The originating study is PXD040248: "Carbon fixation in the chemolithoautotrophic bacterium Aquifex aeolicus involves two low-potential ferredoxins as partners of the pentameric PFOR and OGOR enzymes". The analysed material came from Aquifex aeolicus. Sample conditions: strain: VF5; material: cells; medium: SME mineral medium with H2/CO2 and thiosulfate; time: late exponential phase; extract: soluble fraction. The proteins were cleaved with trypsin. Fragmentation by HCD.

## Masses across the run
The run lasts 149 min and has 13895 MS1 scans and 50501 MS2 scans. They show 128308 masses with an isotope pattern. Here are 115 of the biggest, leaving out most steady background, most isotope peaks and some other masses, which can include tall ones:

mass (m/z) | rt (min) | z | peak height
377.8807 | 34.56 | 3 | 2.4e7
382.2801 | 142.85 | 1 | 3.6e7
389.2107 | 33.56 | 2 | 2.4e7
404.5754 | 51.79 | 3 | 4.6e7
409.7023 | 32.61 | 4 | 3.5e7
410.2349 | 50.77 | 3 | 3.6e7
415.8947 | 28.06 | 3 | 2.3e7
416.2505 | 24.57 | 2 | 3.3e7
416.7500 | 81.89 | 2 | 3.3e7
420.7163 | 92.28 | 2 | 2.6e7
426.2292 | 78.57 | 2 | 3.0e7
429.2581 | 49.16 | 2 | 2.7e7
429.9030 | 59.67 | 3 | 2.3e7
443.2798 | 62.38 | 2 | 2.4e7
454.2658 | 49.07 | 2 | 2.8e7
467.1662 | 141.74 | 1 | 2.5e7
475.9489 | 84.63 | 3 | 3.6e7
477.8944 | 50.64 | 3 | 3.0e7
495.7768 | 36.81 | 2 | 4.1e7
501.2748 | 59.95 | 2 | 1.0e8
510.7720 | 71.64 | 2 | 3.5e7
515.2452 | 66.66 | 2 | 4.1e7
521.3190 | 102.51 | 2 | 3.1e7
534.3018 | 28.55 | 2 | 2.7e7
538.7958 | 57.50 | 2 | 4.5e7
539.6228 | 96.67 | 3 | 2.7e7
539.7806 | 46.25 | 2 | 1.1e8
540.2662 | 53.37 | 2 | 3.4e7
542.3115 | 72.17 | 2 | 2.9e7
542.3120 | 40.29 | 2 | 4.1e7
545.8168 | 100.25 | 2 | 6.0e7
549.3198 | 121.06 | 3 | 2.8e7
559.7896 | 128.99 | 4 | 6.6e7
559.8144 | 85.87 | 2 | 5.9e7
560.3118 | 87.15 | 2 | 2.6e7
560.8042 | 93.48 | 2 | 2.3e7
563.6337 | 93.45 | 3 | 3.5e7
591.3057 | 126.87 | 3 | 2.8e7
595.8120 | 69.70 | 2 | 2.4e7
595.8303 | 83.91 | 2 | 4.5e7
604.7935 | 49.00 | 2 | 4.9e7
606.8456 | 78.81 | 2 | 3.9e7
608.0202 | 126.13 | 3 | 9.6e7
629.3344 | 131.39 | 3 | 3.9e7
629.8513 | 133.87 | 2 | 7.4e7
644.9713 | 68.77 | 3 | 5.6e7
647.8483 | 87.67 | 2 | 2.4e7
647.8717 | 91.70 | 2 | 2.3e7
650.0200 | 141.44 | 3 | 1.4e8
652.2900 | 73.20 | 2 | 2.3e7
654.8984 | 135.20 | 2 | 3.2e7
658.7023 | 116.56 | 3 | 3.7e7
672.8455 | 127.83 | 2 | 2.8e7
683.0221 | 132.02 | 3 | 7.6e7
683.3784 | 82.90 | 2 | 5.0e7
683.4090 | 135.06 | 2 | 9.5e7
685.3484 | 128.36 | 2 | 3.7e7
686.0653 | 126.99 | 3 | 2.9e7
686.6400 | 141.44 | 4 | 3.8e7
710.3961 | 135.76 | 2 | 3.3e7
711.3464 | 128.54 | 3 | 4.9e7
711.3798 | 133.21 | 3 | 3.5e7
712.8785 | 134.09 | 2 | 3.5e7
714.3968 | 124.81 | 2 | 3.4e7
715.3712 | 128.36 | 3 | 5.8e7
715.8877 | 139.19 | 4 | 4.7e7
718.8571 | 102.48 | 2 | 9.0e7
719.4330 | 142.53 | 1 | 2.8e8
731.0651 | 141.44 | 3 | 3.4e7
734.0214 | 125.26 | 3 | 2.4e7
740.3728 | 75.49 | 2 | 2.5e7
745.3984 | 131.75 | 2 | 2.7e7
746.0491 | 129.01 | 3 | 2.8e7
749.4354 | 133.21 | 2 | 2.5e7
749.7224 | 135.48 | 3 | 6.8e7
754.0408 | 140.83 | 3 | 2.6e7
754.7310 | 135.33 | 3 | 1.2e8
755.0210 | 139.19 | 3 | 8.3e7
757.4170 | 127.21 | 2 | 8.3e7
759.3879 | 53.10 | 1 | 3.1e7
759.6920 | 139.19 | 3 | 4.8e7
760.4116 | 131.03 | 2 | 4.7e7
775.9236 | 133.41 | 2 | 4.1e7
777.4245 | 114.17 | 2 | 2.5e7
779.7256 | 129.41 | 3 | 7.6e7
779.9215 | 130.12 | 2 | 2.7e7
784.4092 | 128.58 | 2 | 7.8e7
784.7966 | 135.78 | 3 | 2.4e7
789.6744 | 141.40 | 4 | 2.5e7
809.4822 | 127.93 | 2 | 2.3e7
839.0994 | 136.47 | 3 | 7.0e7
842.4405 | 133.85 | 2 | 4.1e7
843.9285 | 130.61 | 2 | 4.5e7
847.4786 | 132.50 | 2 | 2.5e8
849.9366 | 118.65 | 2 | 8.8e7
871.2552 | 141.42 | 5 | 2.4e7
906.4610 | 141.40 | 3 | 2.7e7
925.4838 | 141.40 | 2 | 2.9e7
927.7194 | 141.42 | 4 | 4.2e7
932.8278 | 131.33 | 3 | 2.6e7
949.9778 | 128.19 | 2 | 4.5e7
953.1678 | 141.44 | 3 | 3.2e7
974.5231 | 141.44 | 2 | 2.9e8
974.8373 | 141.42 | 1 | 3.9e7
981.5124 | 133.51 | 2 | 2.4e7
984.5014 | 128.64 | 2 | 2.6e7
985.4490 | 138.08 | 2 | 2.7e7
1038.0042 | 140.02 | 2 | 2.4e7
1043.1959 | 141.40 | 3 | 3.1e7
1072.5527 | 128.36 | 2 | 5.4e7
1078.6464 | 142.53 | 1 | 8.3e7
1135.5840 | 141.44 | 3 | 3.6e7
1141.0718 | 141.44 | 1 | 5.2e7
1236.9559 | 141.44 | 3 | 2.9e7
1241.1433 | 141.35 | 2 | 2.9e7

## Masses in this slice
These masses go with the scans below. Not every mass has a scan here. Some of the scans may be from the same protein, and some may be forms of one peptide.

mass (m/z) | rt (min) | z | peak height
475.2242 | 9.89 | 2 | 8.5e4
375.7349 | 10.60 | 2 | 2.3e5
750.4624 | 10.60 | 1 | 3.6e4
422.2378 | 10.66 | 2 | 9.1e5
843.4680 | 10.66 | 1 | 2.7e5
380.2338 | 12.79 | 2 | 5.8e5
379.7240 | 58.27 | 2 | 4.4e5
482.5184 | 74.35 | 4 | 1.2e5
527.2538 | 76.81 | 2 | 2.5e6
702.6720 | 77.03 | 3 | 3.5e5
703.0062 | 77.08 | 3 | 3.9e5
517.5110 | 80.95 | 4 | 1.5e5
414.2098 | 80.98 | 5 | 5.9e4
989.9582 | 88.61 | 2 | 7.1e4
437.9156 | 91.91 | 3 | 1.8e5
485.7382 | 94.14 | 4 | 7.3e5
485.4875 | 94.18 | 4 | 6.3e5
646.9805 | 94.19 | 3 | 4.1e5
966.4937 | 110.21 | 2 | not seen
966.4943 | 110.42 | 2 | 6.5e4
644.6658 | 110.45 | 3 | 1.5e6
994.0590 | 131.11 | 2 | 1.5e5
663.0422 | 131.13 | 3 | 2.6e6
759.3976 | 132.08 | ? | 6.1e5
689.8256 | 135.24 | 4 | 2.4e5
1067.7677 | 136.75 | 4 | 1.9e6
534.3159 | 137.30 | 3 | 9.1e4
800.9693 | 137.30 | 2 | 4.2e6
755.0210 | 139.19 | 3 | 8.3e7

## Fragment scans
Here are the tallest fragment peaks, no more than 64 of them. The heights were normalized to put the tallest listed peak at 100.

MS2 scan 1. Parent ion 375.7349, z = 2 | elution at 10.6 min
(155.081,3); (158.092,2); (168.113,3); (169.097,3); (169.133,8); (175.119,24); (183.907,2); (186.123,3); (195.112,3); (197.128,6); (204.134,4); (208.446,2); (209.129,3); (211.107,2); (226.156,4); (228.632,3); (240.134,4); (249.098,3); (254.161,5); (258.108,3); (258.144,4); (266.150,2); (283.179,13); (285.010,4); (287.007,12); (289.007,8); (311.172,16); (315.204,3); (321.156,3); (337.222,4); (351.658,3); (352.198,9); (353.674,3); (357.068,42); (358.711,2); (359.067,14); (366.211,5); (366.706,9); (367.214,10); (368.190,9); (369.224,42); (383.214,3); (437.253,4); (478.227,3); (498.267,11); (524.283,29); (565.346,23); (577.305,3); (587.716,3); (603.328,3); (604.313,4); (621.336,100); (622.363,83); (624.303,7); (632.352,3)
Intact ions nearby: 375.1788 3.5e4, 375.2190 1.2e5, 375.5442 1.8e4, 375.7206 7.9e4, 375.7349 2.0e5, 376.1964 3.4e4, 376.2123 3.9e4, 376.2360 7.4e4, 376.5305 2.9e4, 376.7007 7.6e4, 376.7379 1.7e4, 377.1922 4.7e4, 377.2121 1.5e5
Putative peptide: KGPVPPR [98%]
Peak assignments: y1 at 175.12 | y3 at 369.22 | y5 at 565.35 | y6 at 622.36 | b2 at 186.12 | b3 at 283.18 | y1-NH3 at 158.09 | y2-H2O at 254.16 | y3-NH3 at 352.20 | b2-H2O at 168.11 | b2-NH3 at 169.10 | b3-NH3 at 266.15

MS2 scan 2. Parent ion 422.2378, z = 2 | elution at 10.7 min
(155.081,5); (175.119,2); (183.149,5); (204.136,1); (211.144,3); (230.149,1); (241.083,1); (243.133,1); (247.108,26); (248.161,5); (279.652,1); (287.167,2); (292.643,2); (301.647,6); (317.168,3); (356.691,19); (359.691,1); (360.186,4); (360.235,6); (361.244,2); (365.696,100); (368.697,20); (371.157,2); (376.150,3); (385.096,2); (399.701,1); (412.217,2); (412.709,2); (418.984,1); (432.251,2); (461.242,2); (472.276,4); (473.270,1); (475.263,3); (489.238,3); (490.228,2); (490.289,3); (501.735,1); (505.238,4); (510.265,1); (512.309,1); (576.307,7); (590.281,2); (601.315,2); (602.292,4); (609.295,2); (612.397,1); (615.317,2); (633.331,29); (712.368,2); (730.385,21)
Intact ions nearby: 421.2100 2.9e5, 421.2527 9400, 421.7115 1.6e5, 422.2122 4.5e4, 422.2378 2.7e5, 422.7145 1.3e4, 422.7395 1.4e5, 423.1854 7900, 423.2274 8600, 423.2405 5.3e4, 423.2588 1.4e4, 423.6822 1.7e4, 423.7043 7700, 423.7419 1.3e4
Putative peptide: IPGTDGRK [99%]
Peak assignments: y3 at 360.24 | y4 at 475.26 | y5 at 576.31 | y6 at 633.33 | y6^2+ at 317.17 | y7 at 730.39 | y7^2+ at 365.70 | b2 at 211.14 | y5-H2O^2+ at 279.65 | y6-H2O at 615.32 | y7-H2O at 712.37 | y7-H2O^2+ at 356.69 | a2 at 183.15 | internal PG at 155.08 | internal PGTD at 371.16

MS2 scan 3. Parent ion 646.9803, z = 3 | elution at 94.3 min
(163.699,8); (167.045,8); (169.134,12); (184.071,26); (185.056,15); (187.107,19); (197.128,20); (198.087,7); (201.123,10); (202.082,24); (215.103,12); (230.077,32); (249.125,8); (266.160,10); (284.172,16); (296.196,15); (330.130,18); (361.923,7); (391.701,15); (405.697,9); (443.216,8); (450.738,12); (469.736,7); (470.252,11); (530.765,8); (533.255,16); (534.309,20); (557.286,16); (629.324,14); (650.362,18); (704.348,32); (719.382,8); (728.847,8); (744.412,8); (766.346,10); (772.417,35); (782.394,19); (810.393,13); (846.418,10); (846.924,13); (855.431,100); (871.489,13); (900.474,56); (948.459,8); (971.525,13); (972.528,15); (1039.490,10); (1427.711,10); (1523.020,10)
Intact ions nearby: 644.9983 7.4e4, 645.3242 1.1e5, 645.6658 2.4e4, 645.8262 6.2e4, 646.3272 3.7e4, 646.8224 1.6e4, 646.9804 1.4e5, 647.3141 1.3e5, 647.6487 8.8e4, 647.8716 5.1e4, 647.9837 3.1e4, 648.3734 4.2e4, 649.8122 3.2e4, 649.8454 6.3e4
Putative peptide: NDPGRPEIC[Carbamidomethyl]PVFSWHK [99%]
Peak assignments: y2 at 284.17 | y3 at 470.25 | y4 at 557.29 | y5 at 704.35 | y7 at 900.47 | y7^2+ at 450.74 | y14^2+ at 855.43 | b2 at 230.08 | b7 at 766.35 | y2-H2O at 266.16 | y14-H2O^2+ at 846.42 | y14-NH3^2+ at 846.92 | a2 at 202.08 | internal PV-CO at 169.13 | internal PV at 197.13 | internal PGRPEI at 650.36

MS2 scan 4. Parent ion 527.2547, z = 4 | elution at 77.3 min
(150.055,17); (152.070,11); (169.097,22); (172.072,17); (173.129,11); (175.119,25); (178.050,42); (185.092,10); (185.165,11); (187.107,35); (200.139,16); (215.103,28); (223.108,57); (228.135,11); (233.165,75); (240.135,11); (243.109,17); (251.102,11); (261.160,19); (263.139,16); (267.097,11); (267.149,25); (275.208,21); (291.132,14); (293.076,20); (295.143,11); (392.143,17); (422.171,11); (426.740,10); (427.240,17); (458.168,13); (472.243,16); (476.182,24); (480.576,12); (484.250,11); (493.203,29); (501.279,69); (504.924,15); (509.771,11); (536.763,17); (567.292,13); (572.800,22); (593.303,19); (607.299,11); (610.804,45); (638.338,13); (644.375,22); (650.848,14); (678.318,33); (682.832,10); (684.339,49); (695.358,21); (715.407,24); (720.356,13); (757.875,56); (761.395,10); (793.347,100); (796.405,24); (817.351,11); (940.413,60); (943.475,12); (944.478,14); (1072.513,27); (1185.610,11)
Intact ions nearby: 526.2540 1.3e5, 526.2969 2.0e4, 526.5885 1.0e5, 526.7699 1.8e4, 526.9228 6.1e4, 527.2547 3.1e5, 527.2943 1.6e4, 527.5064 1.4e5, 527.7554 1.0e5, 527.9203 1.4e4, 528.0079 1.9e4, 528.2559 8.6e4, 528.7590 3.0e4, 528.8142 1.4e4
Putative peptide: SYGNAVFFSDEKEEVEKK [99%]
Peak assignments: y2 at 275.21 | y6 at 761.40 | y8^2+ at 509.77 | y9^2+ at 567.29 | y10^2+ at 610.80 | y11^2+ at 684.34 | y12^2+ at 757.88 | b2 at 251.10 | b4 at 422.17 | b5 at 493.20 | b5-NH3 at 476.18 | b14-H2O^2+ at 793.35 | a2 at 223.11 | internal GNA at 243.11

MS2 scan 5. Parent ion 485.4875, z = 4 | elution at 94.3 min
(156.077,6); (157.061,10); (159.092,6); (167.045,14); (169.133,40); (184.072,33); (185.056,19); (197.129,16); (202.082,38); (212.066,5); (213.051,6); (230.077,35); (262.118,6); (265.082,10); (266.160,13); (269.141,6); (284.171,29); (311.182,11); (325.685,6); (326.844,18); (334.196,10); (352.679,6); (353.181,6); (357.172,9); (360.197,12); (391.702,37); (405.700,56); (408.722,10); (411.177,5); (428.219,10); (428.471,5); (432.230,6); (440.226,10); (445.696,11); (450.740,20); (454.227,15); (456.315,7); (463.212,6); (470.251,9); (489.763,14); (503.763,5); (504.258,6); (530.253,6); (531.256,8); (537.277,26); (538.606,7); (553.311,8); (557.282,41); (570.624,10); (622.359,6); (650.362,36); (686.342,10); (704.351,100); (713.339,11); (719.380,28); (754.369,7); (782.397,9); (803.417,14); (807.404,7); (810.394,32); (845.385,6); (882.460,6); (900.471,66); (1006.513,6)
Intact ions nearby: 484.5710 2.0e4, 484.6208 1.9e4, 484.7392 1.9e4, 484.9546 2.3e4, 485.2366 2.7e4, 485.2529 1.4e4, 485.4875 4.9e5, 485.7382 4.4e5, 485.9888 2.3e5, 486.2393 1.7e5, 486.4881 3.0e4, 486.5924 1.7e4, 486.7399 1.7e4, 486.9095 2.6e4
The same neutral mass as scan 3, at another charge and at about the same time. The peaks in common include scan 3's b2, y2, y3, y4, y5, y7 and y7^2+.
Putative peptide: NDPGRPEIC[Carbamidomethyl]PVFSWHK [99%]
Peak assignments: y2 at 284.17 | y3 at 470.25 | y4 at 557.28 | y5 at 704.35 | y5^2+ at 352.68 | y6 at 803.42 | y7 at 900.47 | y7^2+ at 450.74 | y14^3+ at 570.62 | y14^4+ at 428.22 | b2 at 230.08 | y2-H2O at 266.16 | y5-H2O at 686.34 | y7-H2O at 882.46 | b2-H2O at 212.07 | b2-NH3 at 213.05 | b5-NH3^2+ at 262.12 | a2 at 202.08 | internal PGR at 311.18 | internal SWH at 411.18 | internal GRPE at 440.23 | internal PGRPE at 537.28 | internal PGRPEI at 650.36 | internal PVFSWH at 754.37 | W immonium at 159.09 | y14^4+ M+1 at 428.47

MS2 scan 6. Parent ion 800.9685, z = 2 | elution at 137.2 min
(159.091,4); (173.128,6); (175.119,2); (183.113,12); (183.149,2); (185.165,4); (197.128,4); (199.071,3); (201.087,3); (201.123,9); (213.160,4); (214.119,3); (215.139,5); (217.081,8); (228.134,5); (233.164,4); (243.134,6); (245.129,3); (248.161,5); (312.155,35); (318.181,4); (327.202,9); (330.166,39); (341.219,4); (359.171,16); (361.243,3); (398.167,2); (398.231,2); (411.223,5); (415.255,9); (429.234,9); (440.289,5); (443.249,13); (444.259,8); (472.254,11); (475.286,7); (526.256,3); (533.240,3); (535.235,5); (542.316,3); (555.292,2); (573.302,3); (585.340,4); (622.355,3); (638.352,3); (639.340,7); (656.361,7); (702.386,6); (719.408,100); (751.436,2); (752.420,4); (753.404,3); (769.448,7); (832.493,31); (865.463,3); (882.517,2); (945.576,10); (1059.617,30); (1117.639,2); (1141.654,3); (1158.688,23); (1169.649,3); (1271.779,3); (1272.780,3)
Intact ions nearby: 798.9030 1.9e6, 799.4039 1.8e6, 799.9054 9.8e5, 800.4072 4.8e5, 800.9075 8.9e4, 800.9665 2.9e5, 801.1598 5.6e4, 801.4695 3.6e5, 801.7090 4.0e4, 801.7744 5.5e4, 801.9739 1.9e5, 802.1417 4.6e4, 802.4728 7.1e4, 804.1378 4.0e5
Putative peptide: ISEIVNLIPFNITK [99%]
Peak assignments: y2 at 248.16 | y3 at 361.24 | y4 at 475.29 | y5 at 622.36 | y6 at 719.41 | y7 at 832.49 | y8 at 945.58 | y9 at 1059.62 | y10 at 1158.69 | y11 at 1271.78 | b2 at 201.12 | b3 at 330.17 | b4 at 443.25 | b5 at 542.32 | b6 at 656.36 | b7 at 769.45 | y6-NH3 at 702.39 | y10-NH3 at 1141.65 | b2-H2O at 183.11 | b3-H2O at 312.16 | b6-H2O at 638.35 | b6-NH3 at 639.34 | b7-H2O at 751.44 | b7-NH3 at 752.42 | a2 at 173.13 | a4 at 415.26 | internal IV-CO at 185.17 | internal IT-H2O at 197.13 | internal SE-H2O at 199.07 | internal IV at 213.16 | internal VN at 214.12 | internal IT at 215.14 | internal SE at 217.08 | internal NL at 228.13 | internal EI at 243.13 | internal PF at 245.13 | internal IVN at 327.20 | internal NLI at 341.22 | internal PFN at 359.17 | internal SEIV at 429.23 | internal IVNL at 440.29 | internal IPFN at 472.25 | internal PFNIT at 573.30 | y11 M+1 at 1272.78

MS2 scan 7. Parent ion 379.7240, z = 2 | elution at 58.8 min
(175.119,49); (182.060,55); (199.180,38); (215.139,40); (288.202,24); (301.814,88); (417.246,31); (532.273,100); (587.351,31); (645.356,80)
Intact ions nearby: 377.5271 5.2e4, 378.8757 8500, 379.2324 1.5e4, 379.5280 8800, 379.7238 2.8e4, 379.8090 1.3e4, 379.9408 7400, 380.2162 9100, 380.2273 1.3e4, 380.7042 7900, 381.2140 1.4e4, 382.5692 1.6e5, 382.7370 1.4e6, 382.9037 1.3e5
Putative peptide: ITPKGDK [40%] / something else [60%]
Peak assignments: y6 at 645.36 | b2 at 215.14

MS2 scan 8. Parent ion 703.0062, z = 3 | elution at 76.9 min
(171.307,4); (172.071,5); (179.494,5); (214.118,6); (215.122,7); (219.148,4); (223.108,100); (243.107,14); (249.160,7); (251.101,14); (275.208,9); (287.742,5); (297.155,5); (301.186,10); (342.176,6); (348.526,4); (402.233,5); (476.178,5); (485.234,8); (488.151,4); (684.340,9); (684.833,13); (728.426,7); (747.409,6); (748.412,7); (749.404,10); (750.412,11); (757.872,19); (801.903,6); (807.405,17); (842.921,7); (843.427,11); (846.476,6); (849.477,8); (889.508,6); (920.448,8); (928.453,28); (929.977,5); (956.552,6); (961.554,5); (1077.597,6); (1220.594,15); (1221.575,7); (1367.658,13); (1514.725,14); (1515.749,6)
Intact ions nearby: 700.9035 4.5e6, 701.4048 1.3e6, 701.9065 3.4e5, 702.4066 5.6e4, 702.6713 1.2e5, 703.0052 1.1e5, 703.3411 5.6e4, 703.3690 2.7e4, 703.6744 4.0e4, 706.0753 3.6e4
Putative peptide: SYGNAVFFSDEKEEVEKK via the M+1 peak [90%]
Peak assignments: y2 at 275.21 | y7 at 889.51 | y10 at 1220.59 | y11 at 1367.66 | y11^2+ at 684.34 | y12 at 1514.73 | y12^2+ at 757.87 | y13^2+ at 807.41 | y14^2+ at 842.92 | y16^2+ at 928.45 | b2 at 251.10 | b5-NH3 at 476.18 | a2 at 223.11 | internal GN at 172.07 | internal GNA at 243.11 | internal GNAV at 342.18 | y14^2+ M+1 at 843.43

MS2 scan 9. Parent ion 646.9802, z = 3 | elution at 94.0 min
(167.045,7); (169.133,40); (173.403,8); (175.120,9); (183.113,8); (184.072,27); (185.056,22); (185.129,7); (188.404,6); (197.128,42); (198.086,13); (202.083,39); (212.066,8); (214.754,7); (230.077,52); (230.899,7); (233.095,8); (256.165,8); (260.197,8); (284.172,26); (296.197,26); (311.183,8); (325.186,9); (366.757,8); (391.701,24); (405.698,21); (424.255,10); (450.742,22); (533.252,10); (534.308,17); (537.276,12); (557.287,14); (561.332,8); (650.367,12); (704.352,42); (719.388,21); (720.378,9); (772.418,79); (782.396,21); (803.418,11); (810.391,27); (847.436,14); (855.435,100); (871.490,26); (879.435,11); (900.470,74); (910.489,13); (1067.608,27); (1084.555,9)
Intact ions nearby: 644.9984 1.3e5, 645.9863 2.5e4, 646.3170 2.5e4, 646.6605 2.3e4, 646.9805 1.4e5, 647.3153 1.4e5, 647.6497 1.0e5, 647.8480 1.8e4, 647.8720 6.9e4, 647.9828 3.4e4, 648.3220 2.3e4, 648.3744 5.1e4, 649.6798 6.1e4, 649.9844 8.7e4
The same precursor as scan 3 and at about the same time. Shared peaks include that scan's b2, y2, y4, y5, y7, y7^2+ and y14^2+.
Putative peptide: NDPGRPEIC[Carbamidomethyl]PVFSWHK [90%]
Peak assignments: y2 at 284.17 | y4 at 557.29 | y5 at 704.35 | y6 at 803.42 | y7 at 900.47 | y7^2+ at 450.74 | y14^2+ at 855.44 | b2 at 230.08 | b8 at 879.44 | b2-H2O at 212.07 | a2 at 202.08 | internal PGR at 311.18 | internal PGRPE at 537.28 | internal PGRPEI at 650.37
Probable second peptide in the scan: AGVPVVPGSDGVLK [z=2] - y2 at 260.20 | b4 at 325.19 | b5 at 424.26 | y8 at 772.42 | y9 at 871.49 | y11 at 1067.61

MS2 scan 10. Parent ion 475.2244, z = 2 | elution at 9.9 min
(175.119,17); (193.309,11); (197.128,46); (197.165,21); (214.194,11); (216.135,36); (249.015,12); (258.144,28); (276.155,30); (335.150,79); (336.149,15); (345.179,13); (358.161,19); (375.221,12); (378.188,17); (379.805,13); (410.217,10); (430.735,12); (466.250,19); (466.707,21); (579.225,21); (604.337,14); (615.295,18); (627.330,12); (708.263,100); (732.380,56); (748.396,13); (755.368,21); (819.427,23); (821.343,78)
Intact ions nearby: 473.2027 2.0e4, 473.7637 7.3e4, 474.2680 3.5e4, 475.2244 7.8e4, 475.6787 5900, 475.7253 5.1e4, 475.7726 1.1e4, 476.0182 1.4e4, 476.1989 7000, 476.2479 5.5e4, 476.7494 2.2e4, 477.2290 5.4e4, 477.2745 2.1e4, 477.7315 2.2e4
Putative peptide: KIEEDC[Carbamidomethyl]R [99%]
Peak assignments: y1 at 175.12 | y2 at 335.15 | y4 at 579.23 | y5 at 708.26 | y6 at 821.34 | b5 at 615.30 | a2 at 214.19 | parent-NH3^2+ at 466.71

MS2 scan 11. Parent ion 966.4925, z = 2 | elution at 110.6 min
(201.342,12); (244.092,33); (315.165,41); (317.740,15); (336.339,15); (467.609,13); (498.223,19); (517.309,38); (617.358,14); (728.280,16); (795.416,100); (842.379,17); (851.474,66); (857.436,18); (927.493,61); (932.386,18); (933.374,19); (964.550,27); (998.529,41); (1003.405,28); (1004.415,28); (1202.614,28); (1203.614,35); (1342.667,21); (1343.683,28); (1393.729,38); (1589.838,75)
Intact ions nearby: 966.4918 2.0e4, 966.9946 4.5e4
Putative peptide: GEGVPVGEDQLPHIELSR [90%]
Peak assignments: y5 at 617.36 | y7 at 851.47 | y8 at 964.55 | y12 at 1393.73 | y14 at 1589.84 | y14^2+ at 795.42 | b3 at 244.09

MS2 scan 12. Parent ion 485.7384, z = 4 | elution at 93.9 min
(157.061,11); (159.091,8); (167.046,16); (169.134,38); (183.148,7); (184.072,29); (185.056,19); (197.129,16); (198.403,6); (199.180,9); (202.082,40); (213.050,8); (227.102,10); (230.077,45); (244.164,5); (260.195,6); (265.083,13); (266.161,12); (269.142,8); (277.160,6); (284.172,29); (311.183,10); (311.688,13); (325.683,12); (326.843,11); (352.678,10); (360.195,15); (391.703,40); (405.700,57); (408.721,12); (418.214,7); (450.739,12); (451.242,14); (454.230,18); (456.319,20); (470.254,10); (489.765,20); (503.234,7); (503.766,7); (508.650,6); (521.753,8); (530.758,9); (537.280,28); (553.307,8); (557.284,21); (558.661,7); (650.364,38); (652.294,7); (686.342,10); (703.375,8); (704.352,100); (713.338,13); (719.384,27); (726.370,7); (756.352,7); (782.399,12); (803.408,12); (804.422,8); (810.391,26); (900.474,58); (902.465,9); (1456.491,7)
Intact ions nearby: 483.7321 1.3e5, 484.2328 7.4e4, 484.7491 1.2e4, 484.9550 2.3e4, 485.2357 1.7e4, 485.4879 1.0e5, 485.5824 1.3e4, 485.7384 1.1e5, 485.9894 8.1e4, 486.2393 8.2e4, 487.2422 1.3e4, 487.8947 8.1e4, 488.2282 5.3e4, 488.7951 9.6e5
Putative peptide: NDPGRPEIC[Carbamidomethyl]PVFSWHK via the M+1 peak [99%]
Peak assignments: y2 at 284.17 | y3 at 470.25 | y4 at 557.28 | y5 at 704.35 | y5^2+ at 352.68 | y6 at 803.41 | y7 at 900.47 | y7^2+ at 450.74 | y8^2+ at 530.76 | b2 at 230.08 | y2-H2O at 266.16 | y5-H2O at 686.34 | y8-H2O^2+ at 521.75 | b2-NH3 at 213.05 | a2 at 202.08 | internal PGR at 311.18 | internal PGRPE at 537.28 | internal PGRPEI at 650.36 | W immonium at 159.09 | y7^2+ M+1 at 451.24

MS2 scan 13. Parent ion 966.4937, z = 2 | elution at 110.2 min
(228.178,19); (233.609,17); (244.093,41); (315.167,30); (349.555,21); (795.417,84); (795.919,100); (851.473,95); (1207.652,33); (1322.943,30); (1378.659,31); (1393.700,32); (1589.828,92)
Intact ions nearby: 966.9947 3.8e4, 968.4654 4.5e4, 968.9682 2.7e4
The same precursor as scan 11 and at about the same time. The peaks in common include scan 11's b3, y7, y12, y14 and y14^2+.
Putative peptide: GEGVPVGEDQLPHIELSR [90%]
Peak assignments: y7 at 851.47 | y10 at 1207.65 | y12 at 1393.70 | y14 at 1589.83 | y14^2+ at 795.42 | b3 at 244.09 | y14^2+ M+1 at 795.92

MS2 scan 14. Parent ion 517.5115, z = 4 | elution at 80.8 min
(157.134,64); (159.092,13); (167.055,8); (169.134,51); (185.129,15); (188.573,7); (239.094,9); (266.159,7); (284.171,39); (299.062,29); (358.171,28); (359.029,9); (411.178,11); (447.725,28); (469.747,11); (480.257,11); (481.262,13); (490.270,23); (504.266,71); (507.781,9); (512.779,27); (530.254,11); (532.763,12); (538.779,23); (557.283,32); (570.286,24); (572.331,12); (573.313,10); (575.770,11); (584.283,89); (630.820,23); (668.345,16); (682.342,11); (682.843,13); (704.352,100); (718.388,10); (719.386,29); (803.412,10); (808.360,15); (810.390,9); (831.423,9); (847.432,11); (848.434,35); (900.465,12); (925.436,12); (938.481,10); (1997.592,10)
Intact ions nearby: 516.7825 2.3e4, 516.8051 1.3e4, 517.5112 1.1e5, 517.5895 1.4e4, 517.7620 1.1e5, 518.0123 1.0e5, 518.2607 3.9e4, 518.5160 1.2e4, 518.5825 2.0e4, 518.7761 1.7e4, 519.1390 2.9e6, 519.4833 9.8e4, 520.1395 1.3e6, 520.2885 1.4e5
Against scan 5, the neutral mass is about 128.10 Da heavier. Recurring here: that scan's y2, y4, y5, y6 and y7. Moved by the same mass: that scan's b2 to 358.17 (b3 here).
Putative peptide: KNDPGRPEIC[Carbamidomethyl]PVFSWHK [99%]
Peak assignments: y2 at 284.17 | y4 at 557.28 | y5 at 704.35 | y6 at 803.41 | y7 at 900.47 | b3 at 358.17 | b6 at 668.35 | b8^2+ at 447.73 | b9^2+ at 504.27 | b10^2+ at 584.28 | b12^2+ at 682.34 | y2-H2O at 266.16 | b10-NH3^2+ at 575.77 | internal SWH at 411.18 | W immonium at 159.09 | b12^2+ M+1 at 682.84

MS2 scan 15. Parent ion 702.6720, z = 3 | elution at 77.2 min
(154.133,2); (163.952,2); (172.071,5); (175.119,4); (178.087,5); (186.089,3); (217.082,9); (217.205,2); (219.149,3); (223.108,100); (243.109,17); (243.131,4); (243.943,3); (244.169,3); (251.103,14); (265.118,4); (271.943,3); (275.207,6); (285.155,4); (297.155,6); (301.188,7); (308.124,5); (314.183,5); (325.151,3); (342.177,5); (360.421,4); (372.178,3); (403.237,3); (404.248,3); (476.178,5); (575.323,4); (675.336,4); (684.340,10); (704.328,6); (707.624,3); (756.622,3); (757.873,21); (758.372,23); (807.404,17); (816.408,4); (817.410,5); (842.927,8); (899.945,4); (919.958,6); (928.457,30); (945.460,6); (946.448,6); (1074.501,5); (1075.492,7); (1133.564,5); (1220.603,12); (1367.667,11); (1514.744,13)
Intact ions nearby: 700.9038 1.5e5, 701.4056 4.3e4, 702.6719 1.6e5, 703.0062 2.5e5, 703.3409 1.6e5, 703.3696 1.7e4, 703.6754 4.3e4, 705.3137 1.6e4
Same neutral mass as scan 4, in a different charge state and at about the same time. The peaks in common include that scan's b2, y2, y11^2+ and y12^2+.
Putative peptide: SYGNAVFFSDEKEEVEKK [99%]
Peak assignments: y2 at 275.21 | y3 at 404.25 | y9 at 1133.56 | y10 at 1220.60 | y11 at 1367.67 | y11^2+ at 684.34 | y12 at 1514.74 | y12^2+ at 757.87 | y13^2+ at 807.40 | y14^2+ at 842.93 | y15^2+ at 899.95 | y16^2+ at 928.46 | b2 at 251.10 | b3 at 308.12 | y11-H2O^2+ at 675.34 | b5-NH3 at 476.18 | a2 at 223.11 | internal GN at 172.07 | internal NA at 186.09 | internal GNA at 243.11 | internal NAV at 285.16 | internal GNAV at 342.18 | y12^2+ M+1 at 758.37

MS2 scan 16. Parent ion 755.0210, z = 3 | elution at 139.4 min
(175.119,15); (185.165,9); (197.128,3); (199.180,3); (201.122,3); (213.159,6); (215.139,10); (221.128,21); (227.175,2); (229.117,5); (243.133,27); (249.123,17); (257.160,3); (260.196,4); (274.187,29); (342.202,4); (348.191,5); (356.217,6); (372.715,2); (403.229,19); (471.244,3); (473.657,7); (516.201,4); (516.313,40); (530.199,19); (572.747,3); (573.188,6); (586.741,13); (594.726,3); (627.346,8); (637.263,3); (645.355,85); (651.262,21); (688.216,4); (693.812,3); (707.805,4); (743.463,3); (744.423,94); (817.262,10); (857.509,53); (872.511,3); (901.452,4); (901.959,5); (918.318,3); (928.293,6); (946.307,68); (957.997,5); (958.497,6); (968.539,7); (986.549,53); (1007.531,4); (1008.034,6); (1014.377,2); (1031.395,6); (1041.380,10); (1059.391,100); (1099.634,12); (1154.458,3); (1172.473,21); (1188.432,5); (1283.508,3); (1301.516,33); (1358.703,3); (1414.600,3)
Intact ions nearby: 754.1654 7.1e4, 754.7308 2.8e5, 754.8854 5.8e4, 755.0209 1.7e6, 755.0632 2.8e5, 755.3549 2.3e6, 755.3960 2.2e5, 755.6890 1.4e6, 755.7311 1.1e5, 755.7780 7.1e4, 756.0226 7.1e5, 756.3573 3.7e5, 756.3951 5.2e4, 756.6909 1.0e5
Putative peptide: no confident match

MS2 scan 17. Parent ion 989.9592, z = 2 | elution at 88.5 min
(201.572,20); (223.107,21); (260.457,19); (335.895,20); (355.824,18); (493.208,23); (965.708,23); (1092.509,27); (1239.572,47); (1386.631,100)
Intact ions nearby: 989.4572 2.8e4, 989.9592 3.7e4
Putative peptide: SYGNAVFFSDEKEEVEK via the M+1 peak [90%]
Peak assignments: y9 at 1092.51 | y10 at 1239.57 | y11 at 1386.63 | b5 at 493.21 | a2 at 223.11

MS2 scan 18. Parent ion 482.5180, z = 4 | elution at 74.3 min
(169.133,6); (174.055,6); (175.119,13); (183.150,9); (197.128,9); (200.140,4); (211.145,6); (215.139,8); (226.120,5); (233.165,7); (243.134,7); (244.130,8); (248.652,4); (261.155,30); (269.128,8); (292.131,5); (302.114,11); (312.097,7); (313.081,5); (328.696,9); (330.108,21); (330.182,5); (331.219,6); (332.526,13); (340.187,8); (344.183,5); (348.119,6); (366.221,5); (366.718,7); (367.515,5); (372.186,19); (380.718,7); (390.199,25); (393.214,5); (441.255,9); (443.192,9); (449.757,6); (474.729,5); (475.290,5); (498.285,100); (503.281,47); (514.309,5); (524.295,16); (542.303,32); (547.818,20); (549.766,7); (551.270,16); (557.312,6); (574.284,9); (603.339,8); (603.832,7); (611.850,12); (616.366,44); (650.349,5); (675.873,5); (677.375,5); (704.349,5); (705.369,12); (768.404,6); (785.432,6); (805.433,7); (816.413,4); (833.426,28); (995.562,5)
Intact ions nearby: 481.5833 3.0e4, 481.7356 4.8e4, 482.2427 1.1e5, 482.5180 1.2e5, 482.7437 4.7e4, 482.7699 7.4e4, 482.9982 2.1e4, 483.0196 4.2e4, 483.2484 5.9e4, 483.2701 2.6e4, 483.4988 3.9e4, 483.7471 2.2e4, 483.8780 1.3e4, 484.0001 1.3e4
Putative peptide: RVGGATYQVPIEVPERR [75%] / RVGGATYQVPLEVPERR [25%]
Peak assignments for the leading candidate: y1 at 175.12 | y2 at 331.22 | y4 at 557.31 | y5^2+ at 328.70 | y6 at 785.43 | y6^2+ at 393.21 | y7^2+ at 449.76 | y8 at 995.56 | y8^2+ at 498.29 | y8^3+ at 332.53 | y9^2+ at 547.82 | y10^2+ at 611.85 | b5 at 441.26 | b6 at 542.30 | b7 at 705.37 | b8 at 833.43 | y6-NH3 at 768.40 | y10-NH3^2+ at 603.34 | b6-H2O at 524.30 | b7-H2O^2+ at 344.18 | a6 at 514.31 | a7 at 677.38 | a8 at 805.43 | internal VP-CO at 169.13 | internal PI-CO at 183.15 | internal VP at 197.13 | internal PI at 211.15 | internal IE-CO at 215.14 | internal IE at 243.13 | internal YQ at 292.13 | internal PIE at 340.19

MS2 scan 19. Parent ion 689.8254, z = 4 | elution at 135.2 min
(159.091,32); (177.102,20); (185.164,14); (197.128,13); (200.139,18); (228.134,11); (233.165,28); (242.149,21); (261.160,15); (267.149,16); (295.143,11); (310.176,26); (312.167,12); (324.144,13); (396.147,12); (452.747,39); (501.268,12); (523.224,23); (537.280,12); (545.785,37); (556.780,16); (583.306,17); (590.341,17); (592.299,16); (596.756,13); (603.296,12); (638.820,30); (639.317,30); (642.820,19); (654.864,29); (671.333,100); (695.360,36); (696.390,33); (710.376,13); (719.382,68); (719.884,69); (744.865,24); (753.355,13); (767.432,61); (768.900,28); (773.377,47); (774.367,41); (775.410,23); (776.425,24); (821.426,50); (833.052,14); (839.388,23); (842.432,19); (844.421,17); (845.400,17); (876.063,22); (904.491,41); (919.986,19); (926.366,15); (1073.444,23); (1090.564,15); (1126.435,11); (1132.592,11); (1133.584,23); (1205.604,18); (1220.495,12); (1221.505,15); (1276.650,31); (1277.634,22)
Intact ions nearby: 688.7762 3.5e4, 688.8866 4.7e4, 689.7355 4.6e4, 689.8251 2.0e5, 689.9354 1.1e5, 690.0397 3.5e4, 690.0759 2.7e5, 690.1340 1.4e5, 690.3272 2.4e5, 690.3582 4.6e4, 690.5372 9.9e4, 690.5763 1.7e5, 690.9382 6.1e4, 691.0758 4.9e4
Putative peptide: LQEEHEC[Carbamidomethyl]FFFIADWHALTTAYK [99%]
Peak assignments: y2 at 310.18 | y5 at 583.31 | y6 at 696.39 | y7 at 767.43 | y8 at 904.49 | y8^2+ at 452.75 | y9 at 1090.56 | y9^2+ at 545.79 | y10 at 1205.60 | y10^2+ at 603.30 | y11 at 1276.65 | y11^2+ at 638.82 | y12^2+ at 695.36 | y13^2+ at 768.90 | y14^2+ at 842.43 | b2 at 242.15 | b7 at 926.37 | b8 at 1073.44 | b9 at 1220.50 | y9-NH3^2+ at 537.28 | W immonium at 159.09 | y11^2+ M+1 at 639.32 | b9 M+1 at 1221.51

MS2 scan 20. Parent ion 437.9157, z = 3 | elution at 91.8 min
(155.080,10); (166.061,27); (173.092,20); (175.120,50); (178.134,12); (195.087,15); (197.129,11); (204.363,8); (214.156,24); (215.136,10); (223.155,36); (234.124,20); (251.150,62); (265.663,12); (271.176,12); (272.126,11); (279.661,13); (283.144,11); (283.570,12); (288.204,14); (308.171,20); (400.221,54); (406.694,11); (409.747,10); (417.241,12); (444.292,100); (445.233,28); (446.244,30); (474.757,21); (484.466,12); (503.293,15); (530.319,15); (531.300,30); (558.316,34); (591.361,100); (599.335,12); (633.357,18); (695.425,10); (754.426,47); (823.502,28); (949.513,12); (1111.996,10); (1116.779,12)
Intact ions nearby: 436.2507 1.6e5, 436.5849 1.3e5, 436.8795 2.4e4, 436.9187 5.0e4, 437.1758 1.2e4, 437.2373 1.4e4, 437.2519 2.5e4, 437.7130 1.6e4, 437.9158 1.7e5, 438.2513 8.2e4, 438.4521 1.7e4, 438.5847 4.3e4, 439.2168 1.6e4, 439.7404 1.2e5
Putative peptide: LHLGHYFGVIR [99%]
Peak assignments: y1 at 175.12 | y2 at 288.20 | y4 at 444.29 | y5 at 591.36 | y6 at 754.43 | y7^2+ at 446.24 | y8^2+ at 474.76 | y9^2+ at 531.30 | y10^3+ at 400.22 | b2 at 251.15 | b5 at 558.32 | b5^2+ at 279.66 | y2-NH3 at 271.18 | a2 at 223.16 | a5 at 530.32 | internal GH at 195.09 | internal HLG at 308.17 | internal HLGH at 445.23

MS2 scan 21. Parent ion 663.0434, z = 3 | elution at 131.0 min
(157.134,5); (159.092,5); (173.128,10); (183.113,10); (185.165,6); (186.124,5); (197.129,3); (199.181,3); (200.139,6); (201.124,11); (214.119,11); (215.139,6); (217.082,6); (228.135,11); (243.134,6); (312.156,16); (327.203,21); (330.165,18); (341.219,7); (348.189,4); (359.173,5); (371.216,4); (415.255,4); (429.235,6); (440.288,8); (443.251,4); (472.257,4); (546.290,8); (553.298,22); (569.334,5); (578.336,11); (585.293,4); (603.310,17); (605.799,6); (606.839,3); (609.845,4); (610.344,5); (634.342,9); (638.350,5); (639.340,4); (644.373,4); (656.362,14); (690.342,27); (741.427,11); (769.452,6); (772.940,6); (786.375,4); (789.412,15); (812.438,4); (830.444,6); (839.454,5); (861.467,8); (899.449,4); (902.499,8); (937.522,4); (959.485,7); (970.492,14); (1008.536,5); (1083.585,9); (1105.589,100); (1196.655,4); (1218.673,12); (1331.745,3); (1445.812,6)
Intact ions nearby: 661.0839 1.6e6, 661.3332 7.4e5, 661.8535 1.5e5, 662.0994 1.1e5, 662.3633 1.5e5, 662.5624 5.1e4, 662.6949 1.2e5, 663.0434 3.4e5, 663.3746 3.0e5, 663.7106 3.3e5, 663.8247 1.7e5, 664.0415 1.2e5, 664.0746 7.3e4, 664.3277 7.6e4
Against scan 6, this peptide measures about 386.19 Da heavier. Shared peaks include that scan's b2, b3, b4, b6 and b7. Moved by the same mass: that scan's y2 to 634.34 (y5 here), y4 to 861.47 (y7 here), y5 to 1008.54 (y8 here), y6 to 1105.59 (y9 here), y7 to 1218.67 (y10 here).
Putative peptide: ISEIVNLIPFNITKEEK [99%]
Peak assignments: y5 at 634.34 | y7 at 861.47 | y8 at 1008.54 | y9 at 1105.59 | y9^2+ at 553.30 | y10 at 1218.67 | y10^2+ at 609.85 | y12 at 1445.81 | y13^2+ at 772.94 | y16^2+ at 937.52 | b2 at 201.12 | b3 at 330.17 | b4 at 443.25 | b6 at 656.36 | b7 at 769.45 | b2-H2O at 183.11 | b3-H2O at 312.16 | b6-H2O at 638.35 | b6-NH3 at 639.34 | a2 at 173.13 | a4 at 415.26 | internal VN-CO at 186.12 | internal IT-H2O at 197.13 | internal NL-CO at 200.14 | internal VN at 214.12 | internal IT at 215.14 | internal SE at 217.08 | internal NL at 228.14 | internal EI at 243.13 | internal IVN at 327.20 | internal NLI at 341.22 | internal PFN at 359.17 | internal SEIV at 429.24 | internal IVNL at 440.29 | internal IPFN at 472.26 | y10^2+ M+1 at 610.34

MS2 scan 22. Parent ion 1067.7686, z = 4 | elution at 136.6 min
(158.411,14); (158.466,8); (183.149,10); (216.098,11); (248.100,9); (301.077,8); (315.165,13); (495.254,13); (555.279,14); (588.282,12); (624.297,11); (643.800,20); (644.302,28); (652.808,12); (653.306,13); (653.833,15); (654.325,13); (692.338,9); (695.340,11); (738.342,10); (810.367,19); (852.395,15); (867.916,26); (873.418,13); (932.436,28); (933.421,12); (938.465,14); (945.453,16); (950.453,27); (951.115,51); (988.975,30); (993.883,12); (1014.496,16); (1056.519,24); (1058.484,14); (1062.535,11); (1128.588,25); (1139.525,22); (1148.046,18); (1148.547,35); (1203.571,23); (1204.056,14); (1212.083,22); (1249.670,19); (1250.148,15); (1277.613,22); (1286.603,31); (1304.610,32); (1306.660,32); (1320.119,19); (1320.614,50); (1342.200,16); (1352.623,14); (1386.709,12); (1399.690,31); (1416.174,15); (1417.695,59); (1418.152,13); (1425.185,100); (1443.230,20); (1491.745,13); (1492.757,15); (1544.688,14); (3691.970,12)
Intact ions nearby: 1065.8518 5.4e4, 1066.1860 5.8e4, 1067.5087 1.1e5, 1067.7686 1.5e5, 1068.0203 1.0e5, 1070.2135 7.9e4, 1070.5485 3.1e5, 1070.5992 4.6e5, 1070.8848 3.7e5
Putative peptide: no peptide assigned

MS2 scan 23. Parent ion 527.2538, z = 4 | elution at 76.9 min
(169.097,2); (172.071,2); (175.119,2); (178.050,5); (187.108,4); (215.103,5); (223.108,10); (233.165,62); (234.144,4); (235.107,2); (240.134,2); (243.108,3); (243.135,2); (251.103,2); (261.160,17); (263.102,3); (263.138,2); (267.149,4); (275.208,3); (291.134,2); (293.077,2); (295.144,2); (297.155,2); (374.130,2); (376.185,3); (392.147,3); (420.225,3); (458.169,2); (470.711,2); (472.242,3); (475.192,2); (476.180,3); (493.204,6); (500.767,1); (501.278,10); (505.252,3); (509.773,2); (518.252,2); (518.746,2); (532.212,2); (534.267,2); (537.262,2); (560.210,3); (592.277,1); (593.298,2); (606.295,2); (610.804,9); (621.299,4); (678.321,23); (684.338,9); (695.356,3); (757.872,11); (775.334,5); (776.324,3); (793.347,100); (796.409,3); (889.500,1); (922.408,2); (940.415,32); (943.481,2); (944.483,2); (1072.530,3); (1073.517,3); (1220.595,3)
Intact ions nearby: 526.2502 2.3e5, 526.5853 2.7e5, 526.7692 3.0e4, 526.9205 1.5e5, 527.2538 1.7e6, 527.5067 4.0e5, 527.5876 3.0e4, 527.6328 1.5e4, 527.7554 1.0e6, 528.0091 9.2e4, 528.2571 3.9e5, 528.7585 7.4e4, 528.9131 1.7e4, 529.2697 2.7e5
The same precursor as scan 4 and at about the same time. The peaks in common include that scan's b2, b5, y2, y8^2+, y10^2+, y11^2+ and y12^2+.
Putative peptide: SYGNAVFFSDEKEEVEKK [90%]
Peak assignments: y2 at 275.21 | y7 at 889.50 | y8^2+ at 509.77 | y10 at 1220.60 | y10^2+ at 610.80 | y11^2+ at 684.34 | y12^2+ at 757.87 | b2 at 251.10 | b5 at 493.20 | b6 at 592.28 | y8-H2O^2+ at 500.77 | b5-H2O at 475.19 | b5-NH3 at 476.18 | b14-H2O^2+ at 793.35 | a2 at 223.11 | internal GNA at 243.11
Probable second peptide in the scan: LFDGSNWSK [z=2] - y2 at 234.14 | b2 at 261.16 | b3 at 376.19 | y3 at 420.23 | y4 at 534.27 | y5 at 621.30 | y6 at 678.32 | y8 at 940.42

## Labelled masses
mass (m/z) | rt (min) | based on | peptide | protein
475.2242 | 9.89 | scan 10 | KIEEDC[Carbamidomethyl]R | trpS
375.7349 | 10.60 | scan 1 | KGPVPPR | rpsG1 (or a close relative)
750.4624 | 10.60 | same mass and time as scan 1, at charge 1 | KGPVPPR | rpsG1 (or a close relative)
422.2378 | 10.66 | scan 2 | IPGTDGRK | trpS
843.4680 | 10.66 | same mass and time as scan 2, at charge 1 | IPGTDGRK | trpS
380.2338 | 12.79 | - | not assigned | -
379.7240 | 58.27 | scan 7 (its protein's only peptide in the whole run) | ITPKGDK (only a guess) | Uncharacterized protein (A0A9D1CEJ4), if the peptide is right (rests on one peptide)
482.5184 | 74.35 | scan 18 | RVGGATYQVPIEVPERR (I or L uncertain) | rpsG1 (or a close relative)
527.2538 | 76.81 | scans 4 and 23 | SYGNAVFFSDEKEEVEKK | trpS
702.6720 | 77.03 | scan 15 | SYGNAVFFSDEKEEVEKK | trpS
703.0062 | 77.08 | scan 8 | SYGNAVFFSDEKEEVEKK via the M+1 peak | trpS
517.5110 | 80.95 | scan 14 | KNDPGRPEIC[Carbamidomethyl]PVFSWHK | trpS
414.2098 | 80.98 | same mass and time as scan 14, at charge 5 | KNDPGRPEIC[Carbamidomethyl]PVFSWHK | trpS
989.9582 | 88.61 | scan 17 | SYGNAVFFSDEKEEVEK via the M+1 peak | trpS
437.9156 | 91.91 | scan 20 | LHLGHYFGVIR | trpS
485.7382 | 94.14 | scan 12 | NDPGRPEIC[Carbamidomethyl]PVFSWHK via the M+1 peak | trpS
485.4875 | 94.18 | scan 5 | NDPGRPEIC[Carbamidomethyl]PVFSWHK | trpS
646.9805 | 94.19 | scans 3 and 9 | NDPGRPEIC[Carbamidomethyl]PVFSWHK | trpS
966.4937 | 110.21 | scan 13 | GEGVPVGEDQLPHIELSR | trpS
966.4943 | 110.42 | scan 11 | GEGVPVGEDQLPHIELSR | trpS
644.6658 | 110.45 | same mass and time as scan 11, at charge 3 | GEGVPVGEDQLPHIELSR | trpS
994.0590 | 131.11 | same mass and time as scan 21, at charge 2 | ISEIVNLIPFNITKEEK | trpS
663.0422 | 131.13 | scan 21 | ISEIVNLIPFNITKEEK | trpS
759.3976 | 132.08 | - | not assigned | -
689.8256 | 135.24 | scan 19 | LQEEHEC[Carbamidomethyl]FFFIADWHALTTAYK | trpS
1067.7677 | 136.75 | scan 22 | not assigned | -
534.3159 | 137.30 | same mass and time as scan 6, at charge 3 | ISEIVNLIPFNITK | trpS
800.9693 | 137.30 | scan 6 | ISEIVNLIPFNITK | trpS
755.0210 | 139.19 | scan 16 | not assigned | -

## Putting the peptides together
- Scans 1 and 18: 2 peptides of Small ribosomal subunit protein uS7A (rpsG1, O67690). These scans cover residues 4-10 and 79-95 of its 160 residues. Each could also come from a close relative.
- Scans 2, 3, 4, 5, 6, 8, 9, 10, 11, 12, 13, 14, 15, 17, 19, 20, 21 and 23: 11 peptides of Tryptophan--tRNA ligase (trpS, O67115). These scans cover residues 13-23, 28-49, 133-149, 210-227, 254-261, 265-282, 295-311 and 322-328 of its 395 residues.